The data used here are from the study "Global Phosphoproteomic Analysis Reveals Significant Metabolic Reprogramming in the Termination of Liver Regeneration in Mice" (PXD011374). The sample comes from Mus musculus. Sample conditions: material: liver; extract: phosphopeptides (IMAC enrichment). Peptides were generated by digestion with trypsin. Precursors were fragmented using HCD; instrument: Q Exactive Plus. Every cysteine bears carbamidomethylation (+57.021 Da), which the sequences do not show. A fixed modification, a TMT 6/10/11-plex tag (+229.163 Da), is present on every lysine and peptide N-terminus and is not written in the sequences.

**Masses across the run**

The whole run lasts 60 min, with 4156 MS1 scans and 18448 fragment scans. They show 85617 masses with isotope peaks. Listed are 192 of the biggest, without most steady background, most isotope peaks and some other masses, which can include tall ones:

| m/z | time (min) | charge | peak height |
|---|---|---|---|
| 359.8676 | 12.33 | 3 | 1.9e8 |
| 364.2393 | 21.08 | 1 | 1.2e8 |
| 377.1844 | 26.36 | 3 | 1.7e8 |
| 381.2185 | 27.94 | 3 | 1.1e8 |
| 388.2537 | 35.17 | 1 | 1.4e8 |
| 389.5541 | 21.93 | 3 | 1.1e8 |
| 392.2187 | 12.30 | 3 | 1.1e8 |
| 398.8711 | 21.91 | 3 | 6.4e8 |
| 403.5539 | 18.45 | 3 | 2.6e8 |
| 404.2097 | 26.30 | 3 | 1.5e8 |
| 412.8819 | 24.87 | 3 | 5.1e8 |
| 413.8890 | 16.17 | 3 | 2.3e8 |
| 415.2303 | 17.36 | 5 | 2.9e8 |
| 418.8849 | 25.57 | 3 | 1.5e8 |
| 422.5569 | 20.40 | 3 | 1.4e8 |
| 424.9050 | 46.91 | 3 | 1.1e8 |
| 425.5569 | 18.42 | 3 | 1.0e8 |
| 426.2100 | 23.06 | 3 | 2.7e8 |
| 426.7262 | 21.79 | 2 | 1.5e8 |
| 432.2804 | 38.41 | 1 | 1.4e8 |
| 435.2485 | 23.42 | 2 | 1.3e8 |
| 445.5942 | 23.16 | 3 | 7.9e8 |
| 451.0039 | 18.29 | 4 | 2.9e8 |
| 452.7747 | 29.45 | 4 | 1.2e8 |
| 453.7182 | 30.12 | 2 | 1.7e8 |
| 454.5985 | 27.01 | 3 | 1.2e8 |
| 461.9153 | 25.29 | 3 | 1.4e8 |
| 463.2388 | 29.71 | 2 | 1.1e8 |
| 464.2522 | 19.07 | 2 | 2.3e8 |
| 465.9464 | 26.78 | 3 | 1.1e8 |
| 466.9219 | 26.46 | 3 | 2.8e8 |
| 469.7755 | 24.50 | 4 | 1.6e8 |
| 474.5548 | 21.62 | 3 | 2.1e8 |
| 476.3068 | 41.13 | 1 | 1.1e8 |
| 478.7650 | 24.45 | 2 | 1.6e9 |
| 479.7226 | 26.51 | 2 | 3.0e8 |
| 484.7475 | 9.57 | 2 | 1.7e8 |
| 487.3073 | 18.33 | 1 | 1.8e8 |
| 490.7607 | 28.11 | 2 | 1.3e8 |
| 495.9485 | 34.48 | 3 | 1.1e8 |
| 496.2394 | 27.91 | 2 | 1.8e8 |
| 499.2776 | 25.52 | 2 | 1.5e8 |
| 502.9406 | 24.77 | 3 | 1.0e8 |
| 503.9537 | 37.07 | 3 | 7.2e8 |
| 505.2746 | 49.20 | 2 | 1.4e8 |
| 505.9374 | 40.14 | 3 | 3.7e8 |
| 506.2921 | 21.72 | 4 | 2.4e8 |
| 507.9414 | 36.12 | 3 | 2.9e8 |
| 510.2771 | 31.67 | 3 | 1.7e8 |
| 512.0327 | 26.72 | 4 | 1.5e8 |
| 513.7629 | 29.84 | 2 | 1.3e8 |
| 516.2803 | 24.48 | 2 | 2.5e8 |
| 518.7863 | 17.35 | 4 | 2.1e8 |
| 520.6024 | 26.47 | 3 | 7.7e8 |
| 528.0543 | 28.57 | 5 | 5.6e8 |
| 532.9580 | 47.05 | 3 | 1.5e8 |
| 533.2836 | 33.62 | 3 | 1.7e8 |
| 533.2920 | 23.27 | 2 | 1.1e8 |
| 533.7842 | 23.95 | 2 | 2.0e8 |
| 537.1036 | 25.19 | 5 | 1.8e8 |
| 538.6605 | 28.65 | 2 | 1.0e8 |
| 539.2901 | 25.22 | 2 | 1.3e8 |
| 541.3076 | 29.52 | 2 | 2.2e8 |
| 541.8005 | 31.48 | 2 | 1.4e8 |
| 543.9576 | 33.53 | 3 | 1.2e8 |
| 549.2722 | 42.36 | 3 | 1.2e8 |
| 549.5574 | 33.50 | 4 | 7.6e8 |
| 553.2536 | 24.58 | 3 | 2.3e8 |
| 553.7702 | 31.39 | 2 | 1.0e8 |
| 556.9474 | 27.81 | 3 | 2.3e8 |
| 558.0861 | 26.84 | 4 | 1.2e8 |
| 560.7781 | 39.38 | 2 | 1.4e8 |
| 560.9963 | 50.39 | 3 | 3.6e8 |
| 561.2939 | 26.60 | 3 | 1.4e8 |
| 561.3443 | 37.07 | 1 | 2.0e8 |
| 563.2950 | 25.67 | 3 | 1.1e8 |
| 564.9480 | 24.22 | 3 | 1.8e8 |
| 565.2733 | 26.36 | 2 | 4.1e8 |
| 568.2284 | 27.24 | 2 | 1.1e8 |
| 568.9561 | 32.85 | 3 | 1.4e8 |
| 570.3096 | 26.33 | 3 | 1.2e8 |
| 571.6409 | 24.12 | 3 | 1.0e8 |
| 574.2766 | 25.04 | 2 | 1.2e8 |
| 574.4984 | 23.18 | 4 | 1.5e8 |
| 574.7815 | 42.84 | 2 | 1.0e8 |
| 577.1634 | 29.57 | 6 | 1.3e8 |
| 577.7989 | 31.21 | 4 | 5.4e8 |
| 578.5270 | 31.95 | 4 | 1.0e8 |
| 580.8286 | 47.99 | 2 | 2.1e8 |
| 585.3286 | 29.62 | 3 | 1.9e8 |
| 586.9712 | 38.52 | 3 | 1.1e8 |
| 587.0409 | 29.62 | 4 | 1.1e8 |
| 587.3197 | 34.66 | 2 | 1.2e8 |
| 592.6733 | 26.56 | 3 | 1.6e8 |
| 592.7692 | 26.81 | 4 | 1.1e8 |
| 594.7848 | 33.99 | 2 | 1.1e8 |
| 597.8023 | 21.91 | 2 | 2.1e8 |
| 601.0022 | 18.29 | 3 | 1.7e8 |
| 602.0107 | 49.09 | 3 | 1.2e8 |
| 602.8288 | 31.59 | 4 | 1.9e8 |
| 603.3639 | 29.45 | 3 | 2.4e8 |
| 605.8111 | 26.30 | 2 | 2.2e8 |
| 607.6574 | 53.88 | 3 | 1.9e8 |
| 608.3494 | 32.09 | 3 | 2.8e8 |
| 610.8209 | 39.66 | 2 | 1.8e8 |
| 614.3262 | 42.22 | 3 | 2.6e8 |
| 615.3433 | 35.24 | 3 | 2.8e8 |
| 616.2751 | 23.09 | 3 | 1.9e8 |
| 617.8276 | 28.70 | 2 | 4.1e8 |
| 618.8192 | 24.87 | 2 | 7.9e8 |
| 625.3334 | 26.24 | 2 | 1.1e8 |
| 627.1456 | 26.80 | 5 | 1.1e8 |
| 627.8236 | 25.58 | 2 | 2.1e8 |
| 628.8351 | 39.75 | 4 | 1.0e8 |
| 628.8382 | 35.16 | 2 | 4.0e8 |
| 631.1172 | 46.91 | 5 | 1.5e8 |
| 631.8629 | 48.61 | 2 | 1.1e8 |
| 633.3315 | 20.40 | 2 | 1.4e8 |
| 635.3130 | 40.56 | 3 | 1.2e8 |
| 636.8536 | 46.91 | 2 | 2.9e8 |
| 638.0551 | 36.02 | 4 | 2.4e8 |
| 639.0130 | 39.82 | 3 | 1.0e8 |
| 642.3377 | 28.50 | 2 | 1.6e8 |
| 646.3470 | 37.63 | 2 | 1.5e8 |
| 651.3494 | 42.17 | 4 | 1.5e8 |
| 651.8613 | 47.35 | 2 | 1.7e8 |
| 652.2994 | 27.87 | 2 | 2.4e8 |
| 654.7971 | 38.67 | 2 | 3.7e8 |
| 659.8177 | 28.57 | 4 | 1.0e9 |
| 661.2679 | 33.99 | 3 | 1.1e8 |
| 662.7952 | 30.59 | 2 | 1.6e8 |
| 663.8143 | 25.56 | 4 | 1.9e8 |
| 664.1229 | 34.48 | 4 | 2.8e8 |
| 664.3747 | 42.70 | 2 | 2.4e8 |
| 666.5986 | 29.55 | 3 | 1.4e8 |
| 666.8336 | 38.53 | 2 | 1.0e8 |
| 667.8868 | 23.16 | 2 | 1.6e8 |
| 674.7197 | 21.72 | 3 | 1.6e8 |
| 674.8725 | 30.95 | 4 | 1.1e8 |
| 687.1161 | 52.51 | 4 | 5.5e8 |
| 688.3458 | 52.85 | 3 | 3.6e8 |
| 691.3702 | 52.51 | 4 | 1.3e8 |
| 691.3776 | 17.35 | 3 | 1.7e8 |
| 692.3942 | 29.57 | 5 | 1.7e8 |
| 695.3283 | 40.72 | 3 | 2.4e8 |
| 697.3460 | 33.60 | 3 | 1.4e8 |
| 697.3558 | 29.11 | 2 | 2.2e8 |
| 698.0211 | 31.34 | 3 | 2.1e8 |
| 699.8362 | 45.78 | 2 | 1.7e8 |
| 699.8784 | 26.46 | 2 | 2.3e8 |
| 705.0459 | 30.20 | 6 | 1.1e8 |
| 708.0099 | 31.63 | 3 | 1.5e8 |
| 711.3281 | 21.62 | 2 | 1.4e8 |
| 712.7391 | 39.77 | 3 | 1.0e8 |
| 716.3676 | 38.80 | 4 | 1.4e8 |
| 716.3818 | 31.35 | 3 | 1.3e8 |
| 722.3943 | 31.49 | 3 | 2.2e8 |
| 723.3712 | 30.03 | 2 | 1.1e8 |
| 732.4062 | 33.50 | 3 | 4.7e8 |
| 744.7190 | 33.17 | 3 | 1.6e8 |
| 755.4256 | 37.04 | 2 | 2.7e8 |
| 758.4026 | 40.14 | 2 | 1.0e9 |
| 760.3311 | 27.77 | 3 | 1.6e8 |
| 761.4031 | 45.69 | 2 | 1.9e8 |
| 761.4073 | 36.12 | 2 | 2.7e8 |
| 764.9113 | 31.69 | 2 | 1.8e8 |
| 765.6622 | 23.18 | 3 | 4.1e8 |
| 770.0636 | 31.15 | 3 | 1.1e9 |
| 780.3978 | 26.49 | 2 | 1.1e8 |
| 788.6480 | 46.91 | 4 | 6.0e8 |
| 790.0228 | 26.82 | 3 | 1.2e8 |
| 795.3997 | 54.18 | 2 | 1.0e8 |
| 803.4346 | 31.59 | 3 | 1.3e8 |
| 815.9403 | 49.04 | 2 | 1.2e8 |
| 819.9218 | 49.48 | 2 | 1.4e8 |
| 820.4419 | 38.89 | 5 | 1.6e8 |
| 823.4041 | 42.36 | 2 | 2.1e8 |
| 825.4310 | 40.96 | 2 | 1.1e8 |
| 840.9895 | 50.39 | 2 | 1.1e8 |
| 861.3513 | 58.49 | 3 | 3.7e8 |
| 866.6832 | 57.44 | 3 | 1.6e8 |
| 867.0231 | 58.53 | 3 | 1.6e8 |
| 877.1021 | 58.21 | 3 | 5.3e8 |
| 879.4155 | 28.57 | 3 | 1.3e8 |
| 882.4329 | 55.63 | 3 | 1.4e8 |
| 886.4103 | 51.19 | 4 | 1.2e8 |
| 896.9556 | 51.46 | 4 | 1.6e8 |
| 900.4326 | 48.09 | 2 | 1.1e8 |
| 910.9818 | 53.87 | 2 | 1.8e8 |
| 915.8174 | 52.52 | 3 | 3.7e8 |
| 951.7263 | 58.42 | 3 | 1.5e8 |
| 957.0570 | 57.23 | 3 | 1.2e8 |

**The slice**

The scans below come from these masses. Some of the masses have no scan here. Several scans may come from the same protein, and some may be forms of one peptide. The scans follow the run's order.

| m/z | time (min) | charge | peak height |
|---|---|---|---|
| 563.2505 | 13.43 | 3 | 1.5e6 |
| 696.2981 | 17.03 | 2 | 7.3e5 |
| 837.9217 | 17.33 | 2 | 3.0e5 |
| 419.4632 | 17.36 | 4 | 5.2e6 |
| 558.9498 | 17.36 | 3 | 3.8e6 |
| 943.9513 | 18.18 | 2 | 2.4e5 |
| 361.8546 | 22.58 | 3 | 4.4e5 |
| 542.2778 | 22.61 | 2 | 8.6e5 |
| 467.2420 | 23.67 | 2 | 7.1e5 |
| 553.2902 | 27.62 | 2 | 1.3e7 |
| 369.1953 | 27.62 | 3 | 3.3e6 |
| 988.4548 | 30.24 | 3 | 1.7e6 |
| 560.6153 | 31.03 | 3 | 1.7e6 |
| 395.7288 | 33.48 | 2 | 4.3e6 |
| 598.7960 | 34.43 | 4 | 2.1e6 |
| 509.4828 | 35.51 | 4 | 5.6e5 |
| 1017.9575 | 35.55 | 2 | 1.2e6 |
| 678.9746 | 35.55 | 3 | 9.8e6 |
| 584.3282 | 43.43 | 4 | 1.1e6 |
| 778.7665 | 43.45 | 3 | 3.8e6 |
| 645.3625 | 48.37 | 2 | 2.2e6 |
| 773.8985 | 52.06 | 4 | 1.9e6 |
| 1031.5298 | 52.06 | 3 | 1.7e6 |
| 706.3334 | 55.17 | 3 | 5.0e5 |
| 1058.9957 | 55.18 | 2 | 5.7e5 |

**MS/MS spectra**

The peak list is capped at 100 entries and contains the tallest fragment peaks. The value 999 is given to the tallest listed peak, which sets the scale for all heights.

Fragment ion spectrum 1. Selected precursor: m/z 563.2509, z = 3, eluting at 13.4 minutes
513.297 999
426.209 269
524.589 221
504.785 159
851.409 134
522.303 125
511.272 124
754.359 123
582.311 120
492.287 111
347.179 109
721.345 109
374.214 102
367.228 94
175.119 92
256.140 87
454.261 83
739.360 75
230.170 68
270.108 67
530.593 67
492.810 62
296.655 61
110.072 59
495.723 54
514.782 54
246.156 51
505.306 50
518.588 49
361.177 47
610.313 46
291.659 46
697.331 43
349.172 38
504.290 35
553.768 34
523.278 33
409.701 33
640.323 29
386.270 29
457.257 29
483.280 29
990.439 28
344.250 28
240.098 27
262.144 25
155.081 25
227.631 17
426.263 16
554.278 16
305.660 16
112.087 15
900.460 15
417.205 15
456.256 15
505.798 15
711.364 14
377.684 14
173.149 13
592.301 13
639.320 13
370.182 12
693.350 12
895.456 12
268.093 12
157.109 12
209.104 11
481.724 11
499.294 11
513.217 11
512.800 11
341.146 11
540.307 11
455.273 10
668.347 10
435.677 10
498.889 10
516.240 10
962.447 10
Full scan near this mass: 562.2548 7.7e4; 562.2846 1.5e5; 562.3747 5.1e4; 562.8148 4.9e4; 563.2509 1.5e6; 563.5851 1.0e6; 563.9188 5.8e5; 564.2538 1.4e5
Ions assigned: 175.119: y1 +R; 246.156: y2 +A; 374.214: y3 +Q; 511.272: y4 +H; 256.140: y4^2; 582.311: y5 +A; 291.659: y5^2; 697.331: y6 +D; 349.172: y6^2; 754.359: y7 +G; 377.684: y7^2; 851.409: y8 +P; 426.209: y8^2; 367.228: b1 +H; 454.261: b2 +S; 227.631: b2^2; 157.109: y1-H2O; 417.205: y8-H2O^2; 962.447: y9-H2O; 481.724: y9-H2O^2; 523.278: b3-H3PO4; 262.144: b3-H3PO4^2; 610.313: b4-H3PO4; 305.660: b4-H3PO4^2; 739.360: b5-H3PO4; 370.182: b5-H3PO4^2; 426.263: a2; 530.593: p-H3PO4^3; 270.108: internal PGD; 341.146: internal PGDA; 110.072: Imm-H; 112.087: Imm-R-NH3; 230.170: cleaved tag
Best match: HSS[Phospho]SEPGDAHQAR
Confidence: 0.60
Other possibilities: HSSS[Phospho]EPGDAHQAR (prob. 0.35)
Protein: NHS-like protein 2 (Nhsl2, B1AXH1)

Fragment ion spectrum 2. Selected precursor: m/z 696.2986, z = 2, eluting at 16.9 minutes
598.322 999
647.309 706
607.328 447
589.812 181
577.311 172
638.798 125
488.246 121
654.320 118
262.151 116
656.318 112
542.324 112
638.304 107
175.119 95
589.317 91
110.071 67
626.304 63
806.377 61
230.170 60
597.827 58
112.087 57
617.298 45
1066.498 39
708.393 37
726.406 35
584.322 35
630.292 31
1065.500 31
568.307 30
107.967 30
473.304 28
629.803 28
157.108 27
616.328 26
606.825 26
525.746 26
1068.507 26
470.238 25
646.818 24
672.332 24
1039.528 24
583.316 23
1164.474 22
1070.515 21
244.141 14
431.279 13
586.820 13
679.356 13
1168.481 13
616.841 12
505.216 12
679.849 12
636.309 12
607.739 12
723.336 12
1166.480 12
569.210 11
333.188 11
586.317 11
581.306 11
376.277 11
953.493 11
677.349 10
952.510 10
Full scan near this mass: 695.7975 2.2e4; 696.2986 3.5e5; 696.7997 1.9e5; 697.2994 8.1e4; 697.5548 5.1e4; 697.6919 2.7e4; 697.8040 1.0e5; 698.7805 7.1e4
Ions assigned: -
Best match: unidentified

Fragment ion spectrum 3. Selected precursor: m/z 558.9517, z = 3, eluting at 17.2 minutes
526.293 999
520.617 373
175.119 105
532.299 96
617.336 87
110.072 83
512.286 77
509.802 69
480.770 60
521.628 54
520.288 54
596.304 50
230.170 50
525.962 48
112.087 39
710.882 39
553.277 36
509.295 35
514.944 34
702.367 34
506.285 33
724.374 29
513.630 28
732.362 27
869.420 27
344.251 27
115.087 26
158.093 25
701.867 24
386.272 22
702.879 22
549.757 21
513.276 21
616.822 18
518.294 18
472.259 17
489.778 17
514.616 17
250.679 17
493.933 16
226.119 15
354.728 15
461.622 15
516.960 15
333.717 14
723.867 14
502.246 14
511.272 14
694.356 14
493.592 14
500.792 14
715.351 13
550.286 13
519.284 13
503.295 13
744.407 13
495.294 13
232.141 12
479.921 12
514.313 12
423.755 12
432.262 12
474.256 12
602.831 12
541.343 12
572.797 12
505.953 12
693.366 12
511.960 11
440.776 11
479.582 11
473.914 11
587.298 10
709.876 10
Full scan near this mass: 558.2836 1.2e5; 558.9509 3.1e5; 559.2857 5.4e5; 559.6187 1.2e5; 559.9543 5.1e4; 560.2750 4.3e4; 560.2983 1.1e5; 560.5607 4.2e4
Ions assigned: 175.119: y1 +R; 232.141: y2 +G; 503.295: y5 +SAI; 617.336: y6 +N; 732.362: y7 +D; 869.420: y8 +H; 386.272: b1 +R; 158.093: y1-NH3; 596.304: y11-H3PO4^2; 354.728: b4-H3PO4^2; 480.770: b6-H3PO4^2; 616.822: b9-H3PO4^2; 526.293: p-H3PO4^3; 553.277: p-NH3^3; 110.072: Imm-H; 112.087: Imm-R-NH3; 230.170: cleaved tag
Best match: RPS[Phospho]RHDNSAIGR
Confidence: 0.99
Protein: Rho guanine nucleotide exchange factor 12 (Arhgef12, Q8R4H2)

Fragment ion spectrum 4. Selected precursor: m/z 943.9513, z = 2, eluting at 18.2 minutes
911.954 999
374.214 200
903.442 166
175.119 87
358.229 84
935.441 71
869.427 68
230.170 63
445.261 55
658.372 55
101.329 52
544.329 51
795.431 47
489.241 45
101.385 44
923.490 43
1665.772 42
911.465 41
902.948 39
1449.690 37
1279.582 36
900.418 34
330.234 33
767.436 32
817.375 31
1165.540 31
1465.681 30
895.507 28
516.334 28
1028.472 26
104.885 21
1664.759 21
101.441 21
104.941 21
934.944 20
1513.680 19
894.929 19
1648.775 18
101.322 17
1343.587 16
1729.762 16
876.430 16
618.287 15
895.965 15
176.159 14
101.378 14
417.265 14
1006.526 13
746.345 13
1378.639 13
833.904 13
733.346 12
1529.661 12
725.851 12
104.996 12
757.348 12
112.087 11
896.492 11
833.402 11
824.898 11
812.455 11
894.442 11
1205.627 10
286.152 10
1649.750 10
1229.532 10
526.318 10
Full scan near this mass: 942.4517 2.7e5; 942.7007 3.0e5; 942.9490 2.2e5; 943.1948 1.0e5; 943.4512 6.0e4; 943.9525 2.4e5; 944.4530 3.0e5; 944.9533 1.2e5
Ions assigned: 175.119: y1 +R; 374.214: y3 +AQ; 489.241: y4 +D; 618.287: y5 +E; 746.345: y6 +Q; 817.375: y7 +A; 1229.532: y10 +HQM[Oxidation]; 1343.587: y11 +N; 358.229: b1 +Q; 445.261: b2 +S; 544.329: b3 +V; 658.372: b4 +N; 795.431: b5 +H; 923.490: b6 +Q; 1513.680: b11; 757.348: b11^2; 286.152: y2-NH3; 900.418: y8-CH4SO; 1028.472: y9-CH4SO; 1165.540: y10-CH4SO; 1279.582: y11-CH4SO; 1378.639: y12-CH4SO; 1465.681: y13-CH4SO; 526.318: b3-H2O; 1006.526: b7-CH4SO; 1205.627: b9-CH4SO; 1449.690: b11-CH4SO; 330.234: a1; 417.265: a2; 516.334: a3; 767.436: a5; 911.954: p-CH4SO^2; 934.944: p-H2O^2; 935.441: p-NH3^2; 112.087: Imm-R-NH3; 230.170: cleaved tag
Best match: QSVNHQM[Oxidation]AQEDAQR
Confidence: 0.99
Protein: Annexin A7 (Anxa7, Q07076)

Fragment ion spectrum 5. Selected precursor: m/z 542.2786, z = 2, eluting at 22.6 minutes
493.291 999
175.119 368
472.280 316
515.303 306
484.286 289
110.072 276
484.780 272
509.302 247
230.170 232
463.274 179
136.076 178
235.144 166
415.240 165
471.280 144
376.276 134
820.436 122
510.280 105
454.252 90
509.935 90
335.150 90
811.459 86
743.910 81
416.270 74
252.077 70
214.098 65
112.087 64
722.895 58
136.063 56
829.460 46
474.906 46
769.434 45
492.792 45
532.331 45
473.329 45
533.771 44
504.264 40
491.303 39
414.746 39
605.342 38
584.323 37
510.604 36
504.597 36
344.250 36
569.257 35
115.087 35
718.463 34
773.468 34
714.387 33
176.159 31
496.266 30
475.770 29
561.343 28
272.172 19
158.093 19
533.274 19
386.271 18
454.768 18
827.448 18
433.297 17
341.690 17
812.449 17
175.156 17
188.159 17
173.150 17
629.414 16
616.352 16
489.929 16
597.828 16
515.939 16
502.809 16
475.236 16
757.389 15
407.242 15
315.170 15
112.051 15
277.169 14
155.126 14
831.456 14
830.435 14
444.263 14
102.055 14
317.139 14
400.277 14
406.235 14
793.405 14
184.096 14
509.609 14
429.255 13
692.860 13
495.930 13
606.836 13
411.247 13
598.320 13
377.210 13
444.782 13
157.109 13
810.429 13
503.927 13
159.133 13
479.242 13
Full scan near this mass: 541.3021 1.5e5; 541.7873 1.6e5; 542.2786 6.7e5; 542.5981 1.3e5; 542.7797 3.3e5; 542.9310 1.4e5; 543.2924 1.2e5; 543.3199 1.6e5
Ions assigned: 175.119: y1 +R; 569.257: y4 +S[Phospho]AR; 400.277: b2 +GL; 515.303: b3 +D; 157.109: y1-H2O; 158.093: y1-NH3; 471.280: y4-H3PO4; 584.323: b4-H3PO4; 811.459: b6-H3PO4; 406.235: b6-H3PO4^2; 493.291: p-H3PO4^2; 533.274: p-H2O^2; 533.771: p-NH3^2; 112.087: Imm-R-NH3; 230.170: cleaved tag
Best match: GLDS[Phospho]ARR
Confidence: 0.90
Protein: Coronin-1A (Coro1a, O89053)

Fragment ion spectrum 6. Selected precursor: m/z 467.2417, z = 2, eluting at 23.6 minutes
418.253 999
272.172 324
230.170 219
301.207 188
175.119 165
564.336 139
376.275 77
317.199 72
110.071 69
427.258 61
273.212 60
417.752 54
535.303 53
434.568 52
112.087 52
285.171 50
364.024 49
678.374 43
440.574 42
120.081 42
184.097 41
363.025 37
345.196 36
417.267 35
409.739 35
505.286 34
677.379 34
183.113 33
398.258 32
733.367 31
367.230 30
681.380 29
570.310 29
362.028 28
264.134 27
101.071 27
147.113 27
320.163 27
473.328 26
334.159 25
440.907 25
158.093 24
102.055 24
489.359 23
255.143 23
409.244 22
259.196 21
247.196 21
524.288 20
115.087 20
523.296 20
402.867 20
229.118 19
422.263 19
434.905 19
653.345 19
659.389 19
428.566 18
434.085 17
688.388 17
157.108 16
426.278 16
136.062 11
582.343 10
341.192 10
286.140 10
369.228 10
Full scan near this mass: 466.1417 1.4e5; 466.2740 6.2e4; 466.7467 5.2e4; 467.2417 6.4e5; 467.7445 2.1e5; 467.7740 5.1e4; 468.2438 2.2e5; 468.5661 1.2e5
Ions assigned: -
Best match: no peptide assigned

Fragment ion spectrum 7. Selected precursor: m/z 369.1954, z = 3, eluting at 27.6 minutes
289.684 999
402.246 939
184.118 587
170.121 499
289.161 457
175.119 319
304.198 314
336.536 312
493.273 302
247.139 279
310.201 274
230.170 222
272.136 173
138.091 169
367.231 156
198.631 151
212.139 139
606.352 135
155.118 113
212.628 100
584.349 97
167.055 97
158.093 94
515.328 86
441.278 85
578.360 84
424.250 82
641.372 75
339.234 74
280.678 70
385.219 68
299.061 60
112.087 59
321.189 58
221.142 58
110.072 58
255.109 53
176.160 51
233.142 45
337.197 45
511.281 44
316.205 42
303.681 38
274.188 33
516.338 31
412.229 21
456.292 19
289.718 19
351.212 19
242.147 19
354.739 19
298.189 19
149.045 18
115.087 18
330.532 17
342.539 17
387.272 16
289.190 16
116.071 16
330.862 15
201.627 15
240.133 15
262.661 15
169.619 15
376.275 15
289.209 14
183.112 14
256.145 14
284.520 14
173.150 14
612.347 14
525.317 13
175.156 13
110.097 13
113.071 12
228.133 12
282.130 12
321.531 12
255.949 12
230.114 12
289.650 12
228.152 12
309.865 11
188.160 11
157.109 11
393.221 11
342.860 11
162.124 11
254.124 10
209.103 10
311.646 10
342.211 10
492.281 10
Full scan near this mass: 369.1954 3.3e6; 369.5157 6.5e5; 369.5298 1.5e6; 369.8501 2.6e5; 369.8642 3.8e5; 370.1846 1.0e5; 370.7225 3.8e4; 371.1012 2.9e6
Ions assigned: 175.119: y1 +R; 289.161: y2 +N; 402.246: y3 +L; 201.627: y3^2; 515.328: y4 +I; 367.231: b1 +H; 184.118: b1^2; 424.250: b2 +G; 212.628: b2^2; 157.109: y1-H2O; 158.093: y1-NH3; 272.136: y2-NH3; 385.219: y3-NH3; 584.349: y5-H3PO4; 641.372: y6-H3PO4; 321.189: y6-H3PO4^2; 493.273: b3-H3PO4; 247.139: b3-H3PO4^2; 606.352: b4-H3PO4; 303.681: b4-H3PO4^2; 339.234: a1; 336.536: p-H3PO4^3; 228.133: internal LN; 110.072: Imm-H; 112.087: Imm-R-NH3; 230.170: cleaved tag
Best match: HGS[Phospho]ILNR
Confidence: 0.99
Protein: Rho guanine nucleotide exchange factor 12 (Arhgef12, Q8R4H2)

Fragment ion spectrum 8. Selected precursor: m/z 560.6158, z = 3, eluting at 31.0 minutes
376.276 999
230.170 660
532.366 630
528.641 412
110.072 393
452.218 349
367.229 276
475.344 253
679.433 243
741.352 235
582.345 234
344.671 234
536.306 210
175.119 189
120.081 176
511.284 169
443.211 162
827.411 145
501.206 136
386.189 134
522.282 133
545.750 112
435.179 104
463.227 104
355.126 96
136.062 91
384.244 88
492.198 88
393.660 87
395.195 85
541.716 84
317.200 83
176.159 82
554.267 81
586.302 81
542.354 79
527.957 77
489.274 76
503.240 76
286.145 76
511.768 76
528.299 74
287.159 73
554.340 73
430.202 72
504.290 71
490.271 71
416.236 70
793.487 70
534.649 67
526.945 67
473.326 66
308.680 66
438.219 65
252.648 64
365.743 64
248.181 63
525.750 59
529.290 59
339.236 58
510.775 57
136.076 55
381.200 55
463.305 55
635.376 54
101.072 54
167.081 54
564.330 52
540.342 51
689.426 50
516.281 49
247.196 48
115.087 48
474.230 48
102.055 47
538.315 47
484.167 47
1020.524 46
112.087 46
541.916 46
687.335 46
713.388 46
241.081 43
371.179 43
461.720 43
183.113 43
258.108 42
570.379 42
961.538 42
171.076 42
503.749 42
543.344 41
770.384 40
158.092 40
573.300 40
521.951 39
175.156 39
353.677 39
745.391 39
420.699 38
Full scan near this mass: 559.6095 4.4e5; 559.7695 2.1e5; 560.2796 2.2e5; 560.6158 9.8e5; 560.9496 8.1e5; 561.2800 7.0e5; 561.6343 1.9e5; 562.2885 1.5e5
Ions assigned: 376.276: y1 +K; 475.344: y2 +V; 532.366: y3 +G; 679.433: y4 +F; 367.229: b1 +H; 504.290: b2 +H; 252.648: b2^2; 393.660: b4^2 +S[Phospho]D; 501.206: b6^2 +TN; 287.159: b3-H3PO4^2; 344.671: b4-H3PO4^2; 395.195: b5-H3PO4^2; 435.179: b5-H2O^2; 452.218: b6-H3PO4^2; 492.198: b6-H2O^2; 525.750: b7-H3PO4^2; 554.267: b8-H3PO4^2; 339.236: a1; 527.957: p-H3PO4^3; 110.072: Imm-H; 120.081: Imm-F; 230.170: cleaved tag
Best match: HHS[Phospho]DTNFGVK
Confidence: 0.99
Protein: NHS-like protein 2 (Nhsl2, B1AXH1)

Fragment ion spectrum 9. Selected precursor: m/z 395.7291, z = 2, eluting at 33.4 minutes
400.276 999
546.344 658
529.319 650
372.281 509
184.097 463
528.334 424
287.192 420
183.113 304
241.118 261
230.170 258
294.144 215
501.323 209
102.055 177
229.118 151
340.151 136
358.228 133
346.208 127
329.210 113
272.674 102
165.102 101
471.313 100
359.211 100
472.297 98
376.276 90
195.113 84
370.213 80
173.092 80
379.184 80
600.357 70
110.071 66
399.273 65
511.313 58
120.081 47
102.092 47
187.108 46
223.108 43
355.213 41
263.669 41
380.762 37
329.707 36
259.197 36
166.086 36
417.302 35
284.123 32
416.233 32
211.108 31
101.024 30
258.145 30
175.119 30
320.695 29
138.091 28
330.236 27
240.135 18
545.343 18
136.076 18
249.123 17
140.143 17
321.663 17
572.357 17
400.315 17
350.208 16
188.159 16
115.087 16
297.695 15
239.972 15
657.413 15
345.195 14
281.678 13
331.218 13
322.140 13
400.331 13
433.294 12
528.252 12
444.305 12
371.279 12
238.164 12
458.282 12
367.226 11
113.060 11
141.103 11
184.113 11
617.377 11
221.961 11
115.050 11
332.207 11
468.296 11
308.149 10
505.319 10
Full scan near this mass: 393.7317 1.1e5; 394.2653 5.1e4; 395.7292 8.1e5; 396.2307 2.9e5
Ions assigned: -
Best match: no peptide assigned

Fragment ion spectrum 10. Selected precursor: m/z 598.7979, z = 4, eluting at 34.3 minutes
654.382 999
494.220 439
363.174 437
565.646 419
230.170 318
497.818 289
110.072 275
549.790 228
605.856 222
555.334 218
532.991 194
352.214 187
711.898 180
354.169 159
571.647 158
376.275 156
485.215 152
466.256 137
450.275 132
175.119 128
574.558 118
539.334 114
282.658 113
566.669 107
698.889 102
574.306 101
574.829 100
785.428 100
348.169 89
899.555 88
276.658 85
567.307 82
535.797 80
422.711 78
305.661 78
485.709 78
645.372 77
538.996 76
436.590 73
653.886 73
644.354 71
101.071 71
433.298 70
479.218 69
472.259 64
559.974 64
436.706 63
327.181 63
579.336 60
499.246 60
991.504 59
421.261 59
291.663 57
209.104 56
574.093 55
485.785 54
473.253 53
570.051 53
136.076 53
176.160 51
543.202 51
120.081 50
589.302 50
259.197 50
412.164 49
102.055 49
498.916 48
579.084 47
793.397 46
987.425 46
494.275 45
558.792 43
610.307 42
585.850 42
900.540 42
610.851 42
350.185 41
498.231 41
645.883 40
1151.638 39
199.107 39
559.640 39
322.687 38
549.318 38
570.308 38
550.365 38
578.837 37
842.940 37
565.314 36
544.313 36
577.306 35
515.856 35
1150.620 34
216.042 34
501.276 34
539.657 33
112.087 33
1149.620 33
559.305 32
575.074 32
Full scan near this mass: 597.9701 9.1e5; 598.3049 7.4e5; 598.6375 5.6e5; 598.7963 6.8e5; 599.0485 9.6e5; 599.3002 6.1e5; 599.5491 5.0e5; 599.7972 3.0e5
Ions assigned: 376.275: y1 +K; 497.818: y5^2; 555.334: y6^2 +D; 605.856: y7^2 +T; 654.382: y8^2 +P; 436.590: y8^3; 711.898: y9^2 +D; 785.428: y10^2 +F; 842.940: y11^2 +D; 412.164: b5^2; 645.372: y8-H2O^2; 473.253: b3-H3PO4; 610.307: b4-H3PO4; 305.661: b4-H3PO4^2; 363.174: b5-H3PO4^2; 436.706: b6-H3PO4^2; 987.425: b7-H3PO4; 494.220: b7-H3PO4^2; 574.306: p-H3PO4^4; 199.107: internal PT; 110.072: Imm-H; 120.081: Imm-F; 230.170: cleaved tag; 574.558: p-H3PO4^4 13C
Best match: SS[Phospho]SHDFDPTDSSSKK
Confidence: 0.35
Other possibilities: S[Phospho]SSHDFDPTDSSSKK (prob. 0.35); SSS[Phospho]HDFDPTDSSSKK (prob. 0.25)
Protein: Rho guanine nucleotide exchange factor 12 (Arhgef12, Q8R4H2)

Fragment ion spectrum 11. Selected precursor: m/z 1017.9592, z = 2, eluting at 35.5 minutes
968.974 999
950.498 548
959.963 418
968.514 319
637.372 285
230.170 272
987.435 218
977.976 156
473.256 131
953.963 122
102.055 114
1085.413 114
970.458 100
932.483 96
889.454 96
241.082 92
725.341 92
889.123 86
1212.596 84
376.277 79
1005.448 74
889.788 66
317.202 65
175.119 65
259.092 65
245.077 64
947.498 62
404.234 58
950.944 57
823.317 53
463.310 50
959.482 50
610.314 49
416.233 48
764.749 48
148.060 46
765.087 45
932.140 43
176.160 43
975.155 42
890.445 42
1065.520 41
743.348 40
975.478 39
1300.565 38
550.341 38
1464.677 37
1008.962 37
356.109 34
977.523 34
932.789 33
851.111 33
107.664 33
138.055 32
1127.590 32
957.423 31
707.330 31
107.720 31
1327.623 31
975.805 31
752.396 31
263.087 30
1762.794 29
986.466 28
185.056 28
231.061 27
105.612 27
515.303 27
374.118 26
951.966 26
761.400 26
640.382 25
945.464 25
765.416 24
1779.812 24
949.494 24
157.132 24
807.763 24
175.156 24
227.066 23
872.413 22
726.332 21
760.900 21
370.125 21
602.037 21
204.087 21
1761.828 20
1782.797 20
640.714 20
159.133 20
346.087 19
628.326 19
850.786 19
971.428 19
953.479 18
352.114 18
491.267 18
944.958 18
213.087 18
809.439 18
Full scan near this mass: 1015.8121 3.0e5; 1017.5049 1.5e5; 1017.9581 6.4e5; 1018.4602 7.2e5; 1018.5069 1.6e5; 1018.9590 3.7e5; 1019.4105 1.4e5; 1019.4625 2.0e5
Ions assigned: 376.277: y1 +K; 463.310: y2 +S; 550.341: y3 +S; 637.372: y4 +S; 752.396: y5 +D; 950.498: y7 +PT; 1065.520: y8 +D; 1212.596: y9 +F; 1327.623: y10 +D; 1464.677: y11 +H; 317.202: b1 +S; 404.234: b2 +S; 823.317: b5 +S[Phospho]HD; 1085.413: b7 +FD; 932.483: y7-H2O; 473.256: b3-H3PO4; 610.314: b4-H3PO4; 725.341: b5-H3PO4; 872.413: b6-H3PO4; 987.435: b7-H3PO4; 1300.565: b10-H3PO4; 968.974: p-H3PO4^2; 1008.962: p-H2O^2; 213.087: internal DP; 230.170: cleaved tag
Best match: SSS[Phospho]HDFDPTDSSSK
Confidence: 0.98
Protein: Rho guanine nucleotide exchange factor 12 (Arhgef12, Q8R4H2)

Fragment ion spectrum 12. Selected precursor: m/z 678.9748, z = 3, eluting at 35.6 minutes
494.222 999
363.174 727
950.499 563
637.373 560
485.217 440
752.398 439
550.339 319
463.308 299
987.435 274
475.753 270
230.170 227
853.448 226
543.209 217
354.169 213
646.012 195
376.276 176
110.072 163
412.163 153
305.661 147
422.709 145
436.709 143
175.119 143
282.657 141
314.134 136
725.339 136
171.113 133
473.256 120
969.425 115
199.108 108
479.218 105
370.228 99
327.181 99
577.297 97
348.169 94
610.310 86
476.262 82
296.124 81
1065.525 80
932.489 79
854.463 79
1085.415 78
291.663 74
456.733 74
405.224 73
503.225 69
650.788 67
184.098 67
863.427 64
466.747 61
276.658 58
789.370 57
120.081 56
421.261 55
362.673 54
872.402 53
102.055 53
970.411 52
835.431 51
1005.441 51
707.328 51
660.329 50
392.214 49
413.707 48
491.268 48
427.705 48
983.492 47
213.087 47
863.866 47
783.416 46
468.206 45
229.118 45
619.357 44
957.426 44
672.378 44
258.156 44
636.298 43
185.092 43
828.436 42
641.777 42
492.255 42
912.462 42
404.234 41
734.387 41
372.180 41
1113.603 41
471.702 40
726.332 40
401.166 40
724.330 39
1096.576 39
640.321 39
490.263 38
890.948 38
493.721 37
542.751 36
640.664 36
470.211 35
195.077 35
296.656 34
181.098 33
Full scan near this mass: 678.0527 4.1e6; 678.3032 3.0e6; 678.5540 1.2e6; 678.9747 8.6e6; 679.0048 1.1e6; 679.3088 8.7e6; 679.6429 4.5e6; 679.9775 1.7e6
The same neutral mass as scan 11, at another charge and at about the same time. The peaks in common include that scan's b7, y1, y2, y3, y4, y5, y7 and y8.
Ions assigned: 376.276: y1 +K; 463.308: y2 +S; 550.339: y3 +S; 637.373: y4 +S; 752.398: y5 +D; 853.448: y6 +T; 950.499: y7 +P; 475.753: y7^2; 1065.525: y8 +D; 404.234: b2 +SS; 412.163: b5^2 +S[Phospho]HD; 1085.415: b7 +FD; 543.209: b7^2; 619.357: y4-H2O; 734.387: y5-H2O; 835.431: y6-H2O; 932.489: y7-H2O; 466.747: y7-H2O^2; 724.330: y11-NH3^2; 473.256: b3-H3PO4; 610.310: b4-H3PO4; 305.661: b4-H3PO4^2; 725.339: b5-H3PO4; 363.174: b5-H3PO4^2; 872.402: b6-H3PO4; 436.709: b6-H3PO4^2; 987.435: b7-H3PO4; 494.222: b7-H3PO4^2; 542.751: b8-H3PO4^2; 650.788: b10-H3PO4^2; 171.113: internal PT-CO; 181.098: internal PT-H2O; 185.092: internal DP-CO; 199.108: internal PT; 213.087: internal DP; 296.124: internal DPT-H2O; 314.134: internal DPT; 401.166: internal PTDS; 110.072: Imm-H; 120.081: Imm-F; 230.170: cleaved tag
Best match: SSS[Phospho]HDFDPTDSSSK
Confidence: 0.85
Other possibilities: S[Phospho]SSHDFDPTDSSSK (prob. 0.10)
Protein: Rho guanine nucleotide exchange factor 12 (Arhgef12, Q8R4H2)

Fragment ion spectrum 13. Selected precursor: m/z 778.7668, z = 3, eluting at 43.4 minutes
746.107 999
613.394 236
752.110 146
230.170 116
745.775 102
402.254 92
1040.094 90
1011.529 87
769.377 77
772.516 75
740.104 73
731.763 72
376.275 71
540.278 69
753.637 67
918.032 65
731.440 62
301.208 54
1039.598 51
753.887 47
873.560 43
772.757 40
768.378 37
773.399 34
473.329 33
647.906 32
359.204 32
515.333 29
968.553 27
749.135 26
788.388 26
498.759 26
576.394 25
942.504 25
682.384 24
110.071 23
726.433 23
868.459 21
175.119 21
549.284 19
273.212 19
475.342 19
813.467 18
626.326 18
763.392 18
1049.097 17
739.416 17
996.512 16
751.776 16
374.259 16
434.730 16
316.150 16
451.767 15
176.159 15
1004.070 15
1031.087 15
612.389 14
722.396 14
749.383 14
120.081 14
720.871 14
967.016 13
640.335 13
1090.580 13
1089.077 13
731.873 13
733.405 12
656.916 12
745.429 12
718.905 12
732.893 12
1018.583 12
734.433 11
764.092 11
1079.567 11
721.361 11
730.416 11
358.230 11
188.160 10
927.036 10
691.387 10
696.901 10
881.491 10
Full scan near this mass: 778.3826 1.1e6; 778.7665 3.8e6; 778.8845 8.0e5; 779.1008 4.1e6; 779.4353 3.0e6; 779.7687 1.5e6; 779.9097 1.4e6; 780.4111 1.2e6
Ions assigned: 376.275: y1 +K; 475.342: y2 +V; 576.394: y3 +T; 772.516: y5 +PV; 873.560: y6 +T; 515.333: y7^2 +R; 613.394: y9^2 +PV; 696.901: y10^2 +S[Phospho]; 967.016: y15^2; 301.208: b1 +A; 402.254: b2 +T; 612.389: b4 +PL; 726.433: b5 +N; 813.467: b6 +S; 942.504: b7 +E; 647.906: y10-H3PO4^2; 918.032: y15-H3PO4^2; 968.553: y16-H3PO4^2; 1011.529: b8-H3PO4; 682.384: b11-H3PO4^2; 732.893: b12-H3PO4^2; 881.491: b15-H3PO4^2; 273.212: a1; 374.259: a2; 746.107: p-H3PO4^3; 772.757: p-H2O^3; 230.170: cleaved tag
Best match: ATPLNSES[Phospho]PVRTPVTVK
Confidence: 0.99
Protein: C2 domain-containing protein 2 (C2cd2, E9Q3C1)

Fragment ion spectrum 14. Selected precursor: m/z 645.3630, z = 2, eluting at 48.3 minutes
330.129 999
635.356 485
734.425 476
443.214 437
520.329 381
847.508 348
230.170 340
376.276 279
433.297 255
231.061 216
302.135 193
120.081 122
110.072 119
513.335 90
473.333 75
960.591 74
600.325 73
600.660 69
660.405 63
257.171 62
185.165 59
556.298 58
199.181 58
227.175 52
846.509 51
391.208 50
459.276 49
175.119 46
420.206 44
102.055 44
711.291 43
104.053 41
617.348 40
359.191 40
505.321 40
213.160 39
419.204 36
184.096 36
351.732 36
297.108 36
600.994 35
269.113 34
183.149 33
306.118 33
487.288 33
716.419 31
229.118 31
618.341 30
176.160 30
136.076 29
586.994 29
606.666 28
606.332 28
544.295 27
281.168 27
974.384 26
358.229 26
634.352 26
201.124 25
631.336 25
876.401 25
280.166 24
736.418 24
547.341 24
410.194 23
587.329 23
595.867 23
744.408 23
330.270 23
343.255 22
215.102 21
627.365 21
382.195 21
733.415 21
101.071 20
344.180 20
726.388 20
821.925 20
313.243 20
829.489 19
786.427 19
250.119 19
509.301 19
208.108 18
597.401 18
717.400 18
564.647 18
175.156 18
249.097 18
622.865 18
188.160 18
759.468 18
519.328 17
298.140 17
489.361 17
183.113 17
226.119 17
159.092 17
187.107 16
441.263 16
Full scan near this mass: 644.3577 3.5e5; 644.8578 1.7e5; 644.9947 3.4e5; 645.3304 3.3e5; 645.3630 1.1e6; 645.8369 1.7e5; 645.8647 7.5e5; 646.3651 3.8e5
Ions assigned: -
Best match: no confident match

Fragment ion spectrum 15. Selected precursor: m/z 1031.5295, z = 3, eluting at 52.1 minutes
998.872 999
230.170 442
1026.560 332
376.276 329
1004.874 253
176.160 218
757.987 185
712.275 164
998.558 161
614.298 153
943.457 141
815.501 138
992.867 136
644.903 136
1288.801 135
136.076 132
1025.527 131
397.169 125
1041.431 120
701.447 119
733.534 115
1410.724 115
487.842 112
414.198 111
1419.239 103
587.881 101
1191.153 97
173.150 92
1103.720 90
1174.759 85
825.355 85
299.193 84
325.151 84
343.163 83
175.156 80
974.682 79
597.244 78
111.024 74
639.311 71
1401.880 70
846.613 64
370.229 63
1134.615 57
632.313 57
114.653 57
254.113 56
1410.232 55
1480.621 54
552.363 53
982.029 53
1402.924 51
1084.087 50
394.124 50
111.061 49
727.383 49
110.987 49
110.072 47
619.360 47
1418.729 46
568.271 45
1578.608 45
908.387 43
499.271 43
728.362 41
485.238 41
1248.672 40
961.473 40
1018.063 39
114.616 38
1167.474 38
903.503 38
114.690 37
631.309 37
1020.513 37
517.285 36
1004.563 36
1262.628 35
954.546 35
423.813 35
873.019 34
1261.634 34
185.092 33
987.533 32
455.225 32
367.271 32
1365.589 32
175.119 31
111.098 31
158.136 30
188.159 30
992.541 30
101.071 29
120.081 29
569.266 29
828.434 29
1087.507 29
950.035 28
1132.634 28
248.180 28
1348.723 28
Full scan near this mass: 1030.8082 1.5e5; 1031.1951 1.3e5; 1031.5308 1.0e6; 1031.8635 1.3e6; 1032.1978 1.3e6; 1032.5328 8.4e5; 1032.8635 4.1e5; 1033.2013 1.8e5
Ions assigned: 376.276: y1 +K; 733.534: y2 +K; 367.271: y2^2; 846.613: y3 +L; 423.813: y3^2; 974.682: y4 +Q; 487.842: y4^2; 1103.720: y5 +E; 552.363: y5^2; 1174.759: y6 +A; 587.881: y6^2; 1288.801: y7 +N; 644.903: y7^2; 1401.880: y8 +L; 701.447: y8^2; 757.987: y9^2 +I; 815.501: y10^2 +D; 873.019: y11^2 +D; 954.546: y12^2 +Y; 1084.087: y15^2 +DGS; 1134.615: y16^2 +T; 1191.153: y17^2 +L; 1248.672: y18^2 +D; 397.169: b1 +S[Phospho]; 597.244: b3 +AE; 712.275: b4 +D; 825.355: b5 +L; 1041.431: b7 +TD; 1578.608: b12; 1018.063: y14-NH3^2; 370.229: b2-H3PO4; 499.271: b3-H3PO4; 614.298: b4-H3PO4; 727.383: b5-H3PO4; 828.434: b6-H3PO4; 943.457: b7-H3PO4; 1087.507: b9-H3PO4; 1167.474: b9-H2O; 1365.589: b11-H3PO4; 1480.621: b12-H3PO4; 998.872: p-H3PO4^3; 1025.527: p-H2O^3; 394.124: internal YDD; 101.071: Imm-Q; 136.076: Imm-Y; 230.170: cleaved tag
Best match: S[Phospho]AEDLTDGSYDDILNAEQLKK
Confidence: 0.99
Protein: Armadillo repeat-containing protein 10 (Armc10, Q9D0L7)

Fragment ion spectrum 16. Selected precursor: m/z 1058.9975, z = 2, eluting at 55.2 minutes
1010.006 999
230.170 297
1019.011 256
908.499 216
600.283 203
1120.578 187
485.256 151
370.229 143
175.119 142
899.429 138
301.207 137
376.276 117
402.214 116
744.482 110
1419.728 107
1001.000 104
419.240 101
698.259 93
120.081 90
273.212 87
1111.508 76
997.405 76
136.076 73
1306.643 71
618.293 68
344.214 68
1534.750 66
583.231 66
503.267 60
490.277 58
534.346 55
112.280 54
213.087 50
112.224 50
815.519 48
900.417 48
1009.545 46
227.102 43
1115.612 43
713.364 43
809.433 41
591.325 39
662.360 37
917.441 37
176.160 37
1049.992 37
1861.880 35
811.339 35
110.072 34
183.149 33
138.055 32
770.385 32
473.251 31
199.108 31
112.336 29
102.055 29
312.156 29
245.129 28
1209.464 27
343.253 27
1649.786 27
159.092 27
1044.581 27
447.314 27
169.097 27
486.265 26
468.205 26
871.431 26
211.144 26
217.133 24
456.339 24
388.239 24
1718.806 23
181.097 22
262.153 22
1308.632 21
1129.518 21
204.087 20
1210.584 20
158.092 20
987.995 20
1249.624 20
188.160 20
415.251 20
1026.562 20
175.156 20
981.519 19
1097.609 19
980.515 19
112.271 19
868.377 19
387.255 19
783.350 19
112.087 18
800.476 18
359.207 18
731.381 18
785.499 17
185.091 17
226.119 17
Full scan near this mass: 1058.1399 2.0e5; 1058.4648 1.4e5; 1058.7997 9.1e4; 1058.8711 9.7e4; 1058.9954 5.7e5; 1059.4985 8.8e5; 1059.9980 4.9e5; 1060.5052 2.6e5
Ions assigned: 175.119: y1 +R; 419.240: y3 +PF; 490.277: y4 +A; 591.325: y5 +T; 662.360: y6 +A; 809.433: y7 +F; 908.499: y8 +V; 1120.578: y10 +PD; 1249.624: y11 +E; 1306.643: y12 +G; 1419.728: y13 +L; 1534.750: y14 +D; 1649.786: y15 +D; 301.207: b1 +A; 468.205: b2 +S[Phospho]; 583.231: b3 +D; 698.259: b4 +D; 811.339: b5 +L; 997.405: b7 +GE; 158.092: y1-NH3; 402.214: y3-NH3; 473.251: y4-NH3; 503.267: y9-H2O^2; 1718.806: y16-H3PO4; 370.229: b2-H3PO4; 485.256: b3-H3PO4; 600.283: b4-H3PO4; 713.364: b5-H3PO4; 770.385: b6-H3PO4; 899.429: b7-H3PO4; 1111.508: b9-H3PO4; 1210.584: b10-H3PO4; 273.212: a1; 783.350: a5; 1010.006: p-H3PO4^2; 1049.992: p-H2O^2; 169.097: internal AP; 185.091: internal PD-CO; 199.108: internal EP-CO; 213.087: internal PD; 217.133: internal PF-CO; 227.102: internal EP; 245.129: internal PF; 312.156: internal PDV; 102.055: Imm-E; 112.087: Imm-R-NH3; 120.081: Imm-F; 230.170: cleaved tag
Best match: AS[Phospho]DDLGEPDVFATAPFR
Confidence: 0.99
Protein: AP2 associated kinase 1 (Aak1, A0A571BEI2)

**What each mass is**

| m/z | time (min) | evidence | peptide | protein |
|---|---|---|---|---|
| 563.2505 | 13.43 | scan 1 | HSS[Phospho]SEPGDAHQAR (site uncertain) | Nhsl2 |
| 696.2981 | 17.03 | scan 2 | unknown | - |
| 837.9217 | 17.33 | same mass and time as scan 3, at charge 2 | RPS[Phospho]RHDNSAIGR | Arhgef12 |
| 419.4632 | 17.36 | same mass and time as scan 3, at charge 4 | RPS[Phospho]RHDNSAIGR | Arhgef12 |
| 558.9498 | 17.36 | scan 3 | RPS[Phospho]RHDNSAIGR | Arhgef12 |
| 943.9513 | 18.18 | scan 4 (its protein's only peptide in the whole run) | QSVNHQM[Oxidation]AQEDAQR | Anxa7 (rests on one peptide) |
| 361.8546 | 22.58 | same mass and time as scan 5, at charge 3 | GLDS[Phospho]ARR | Coro1a |
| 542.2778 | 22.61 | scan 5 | GLDS[Phospho]ARR | Coro1a |
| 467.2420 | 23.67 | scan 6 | unknown | - |
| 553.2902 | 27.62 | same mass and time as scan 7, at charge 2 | HGS[Phospho]ILNR | Arhgef12 |
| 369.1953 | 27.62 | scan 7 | HGS[Phospho]ILNR | Arhgef12 |
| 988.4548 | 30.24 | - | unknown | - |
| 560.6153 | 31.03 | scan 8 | HHS[Phospho]DTNFGVK | Nhsl2 |
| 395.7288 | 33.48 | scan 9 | unknown | - |
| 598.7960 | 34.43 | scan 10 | SS[Phospho]SHDFDPTDSSSKK (site uncertain) | Arhgef12 |
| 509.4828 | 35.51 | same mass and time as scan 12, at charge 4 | SSS[Phospho]HDFDPTDSSSK (site uncertain) | Arhgef12 |
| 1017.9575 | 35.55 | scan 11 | SSS[Phospho]HDFDPTDSSSK | Arhgef12 |
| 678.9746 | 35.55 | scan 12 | SSS[Phospho]HDFDPTDSSSK (site uncertain) | Arhgef12 |
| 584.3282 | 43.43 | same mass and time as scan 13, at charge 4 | ATPLNSES[Phospho]PVRTPVTVK | C2cd2 |
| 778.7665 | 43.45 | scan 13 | ATPLNSES[Phospho]PVRTPVTVK | C2cd2 |
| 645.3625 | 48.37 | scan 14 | unknown | - |
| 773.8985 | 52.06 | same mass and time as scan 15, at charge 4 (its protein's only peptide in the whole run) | S[Phospho]AEDLTDGSYDDILNAEQLKK | Armc10 (rests on one peptide) |
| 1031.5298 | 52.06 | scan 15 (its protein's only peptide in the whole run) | S[Phospho]AEDLTDGSYDDILNAEQLKK | Armc10 (rests on one peptide) |
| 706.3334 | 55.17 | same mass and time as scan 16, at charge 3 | AS[Phospho]DDLGEPDVFATAPFR | Aak1 |
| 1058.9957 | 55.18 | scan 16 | AS[Phospho]DDLGEPDVFATAPFR | Aak1 |

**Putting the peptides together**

- Scans 1 and 8: 2 peptides of NHS-like protein 2 (Nhsl2, B1AXH1). These scans cover residues 346-358 and 798-807 of its 1219 residues.
- Scans 3, 7, 10, 11 and 12: 4 peptides of Rho guanine nucleotide exchange factor 12 (Arhgef12, Q8R4H2). These scans cover residues 20-26, 39-53 and 606-617 of its 1543 residues.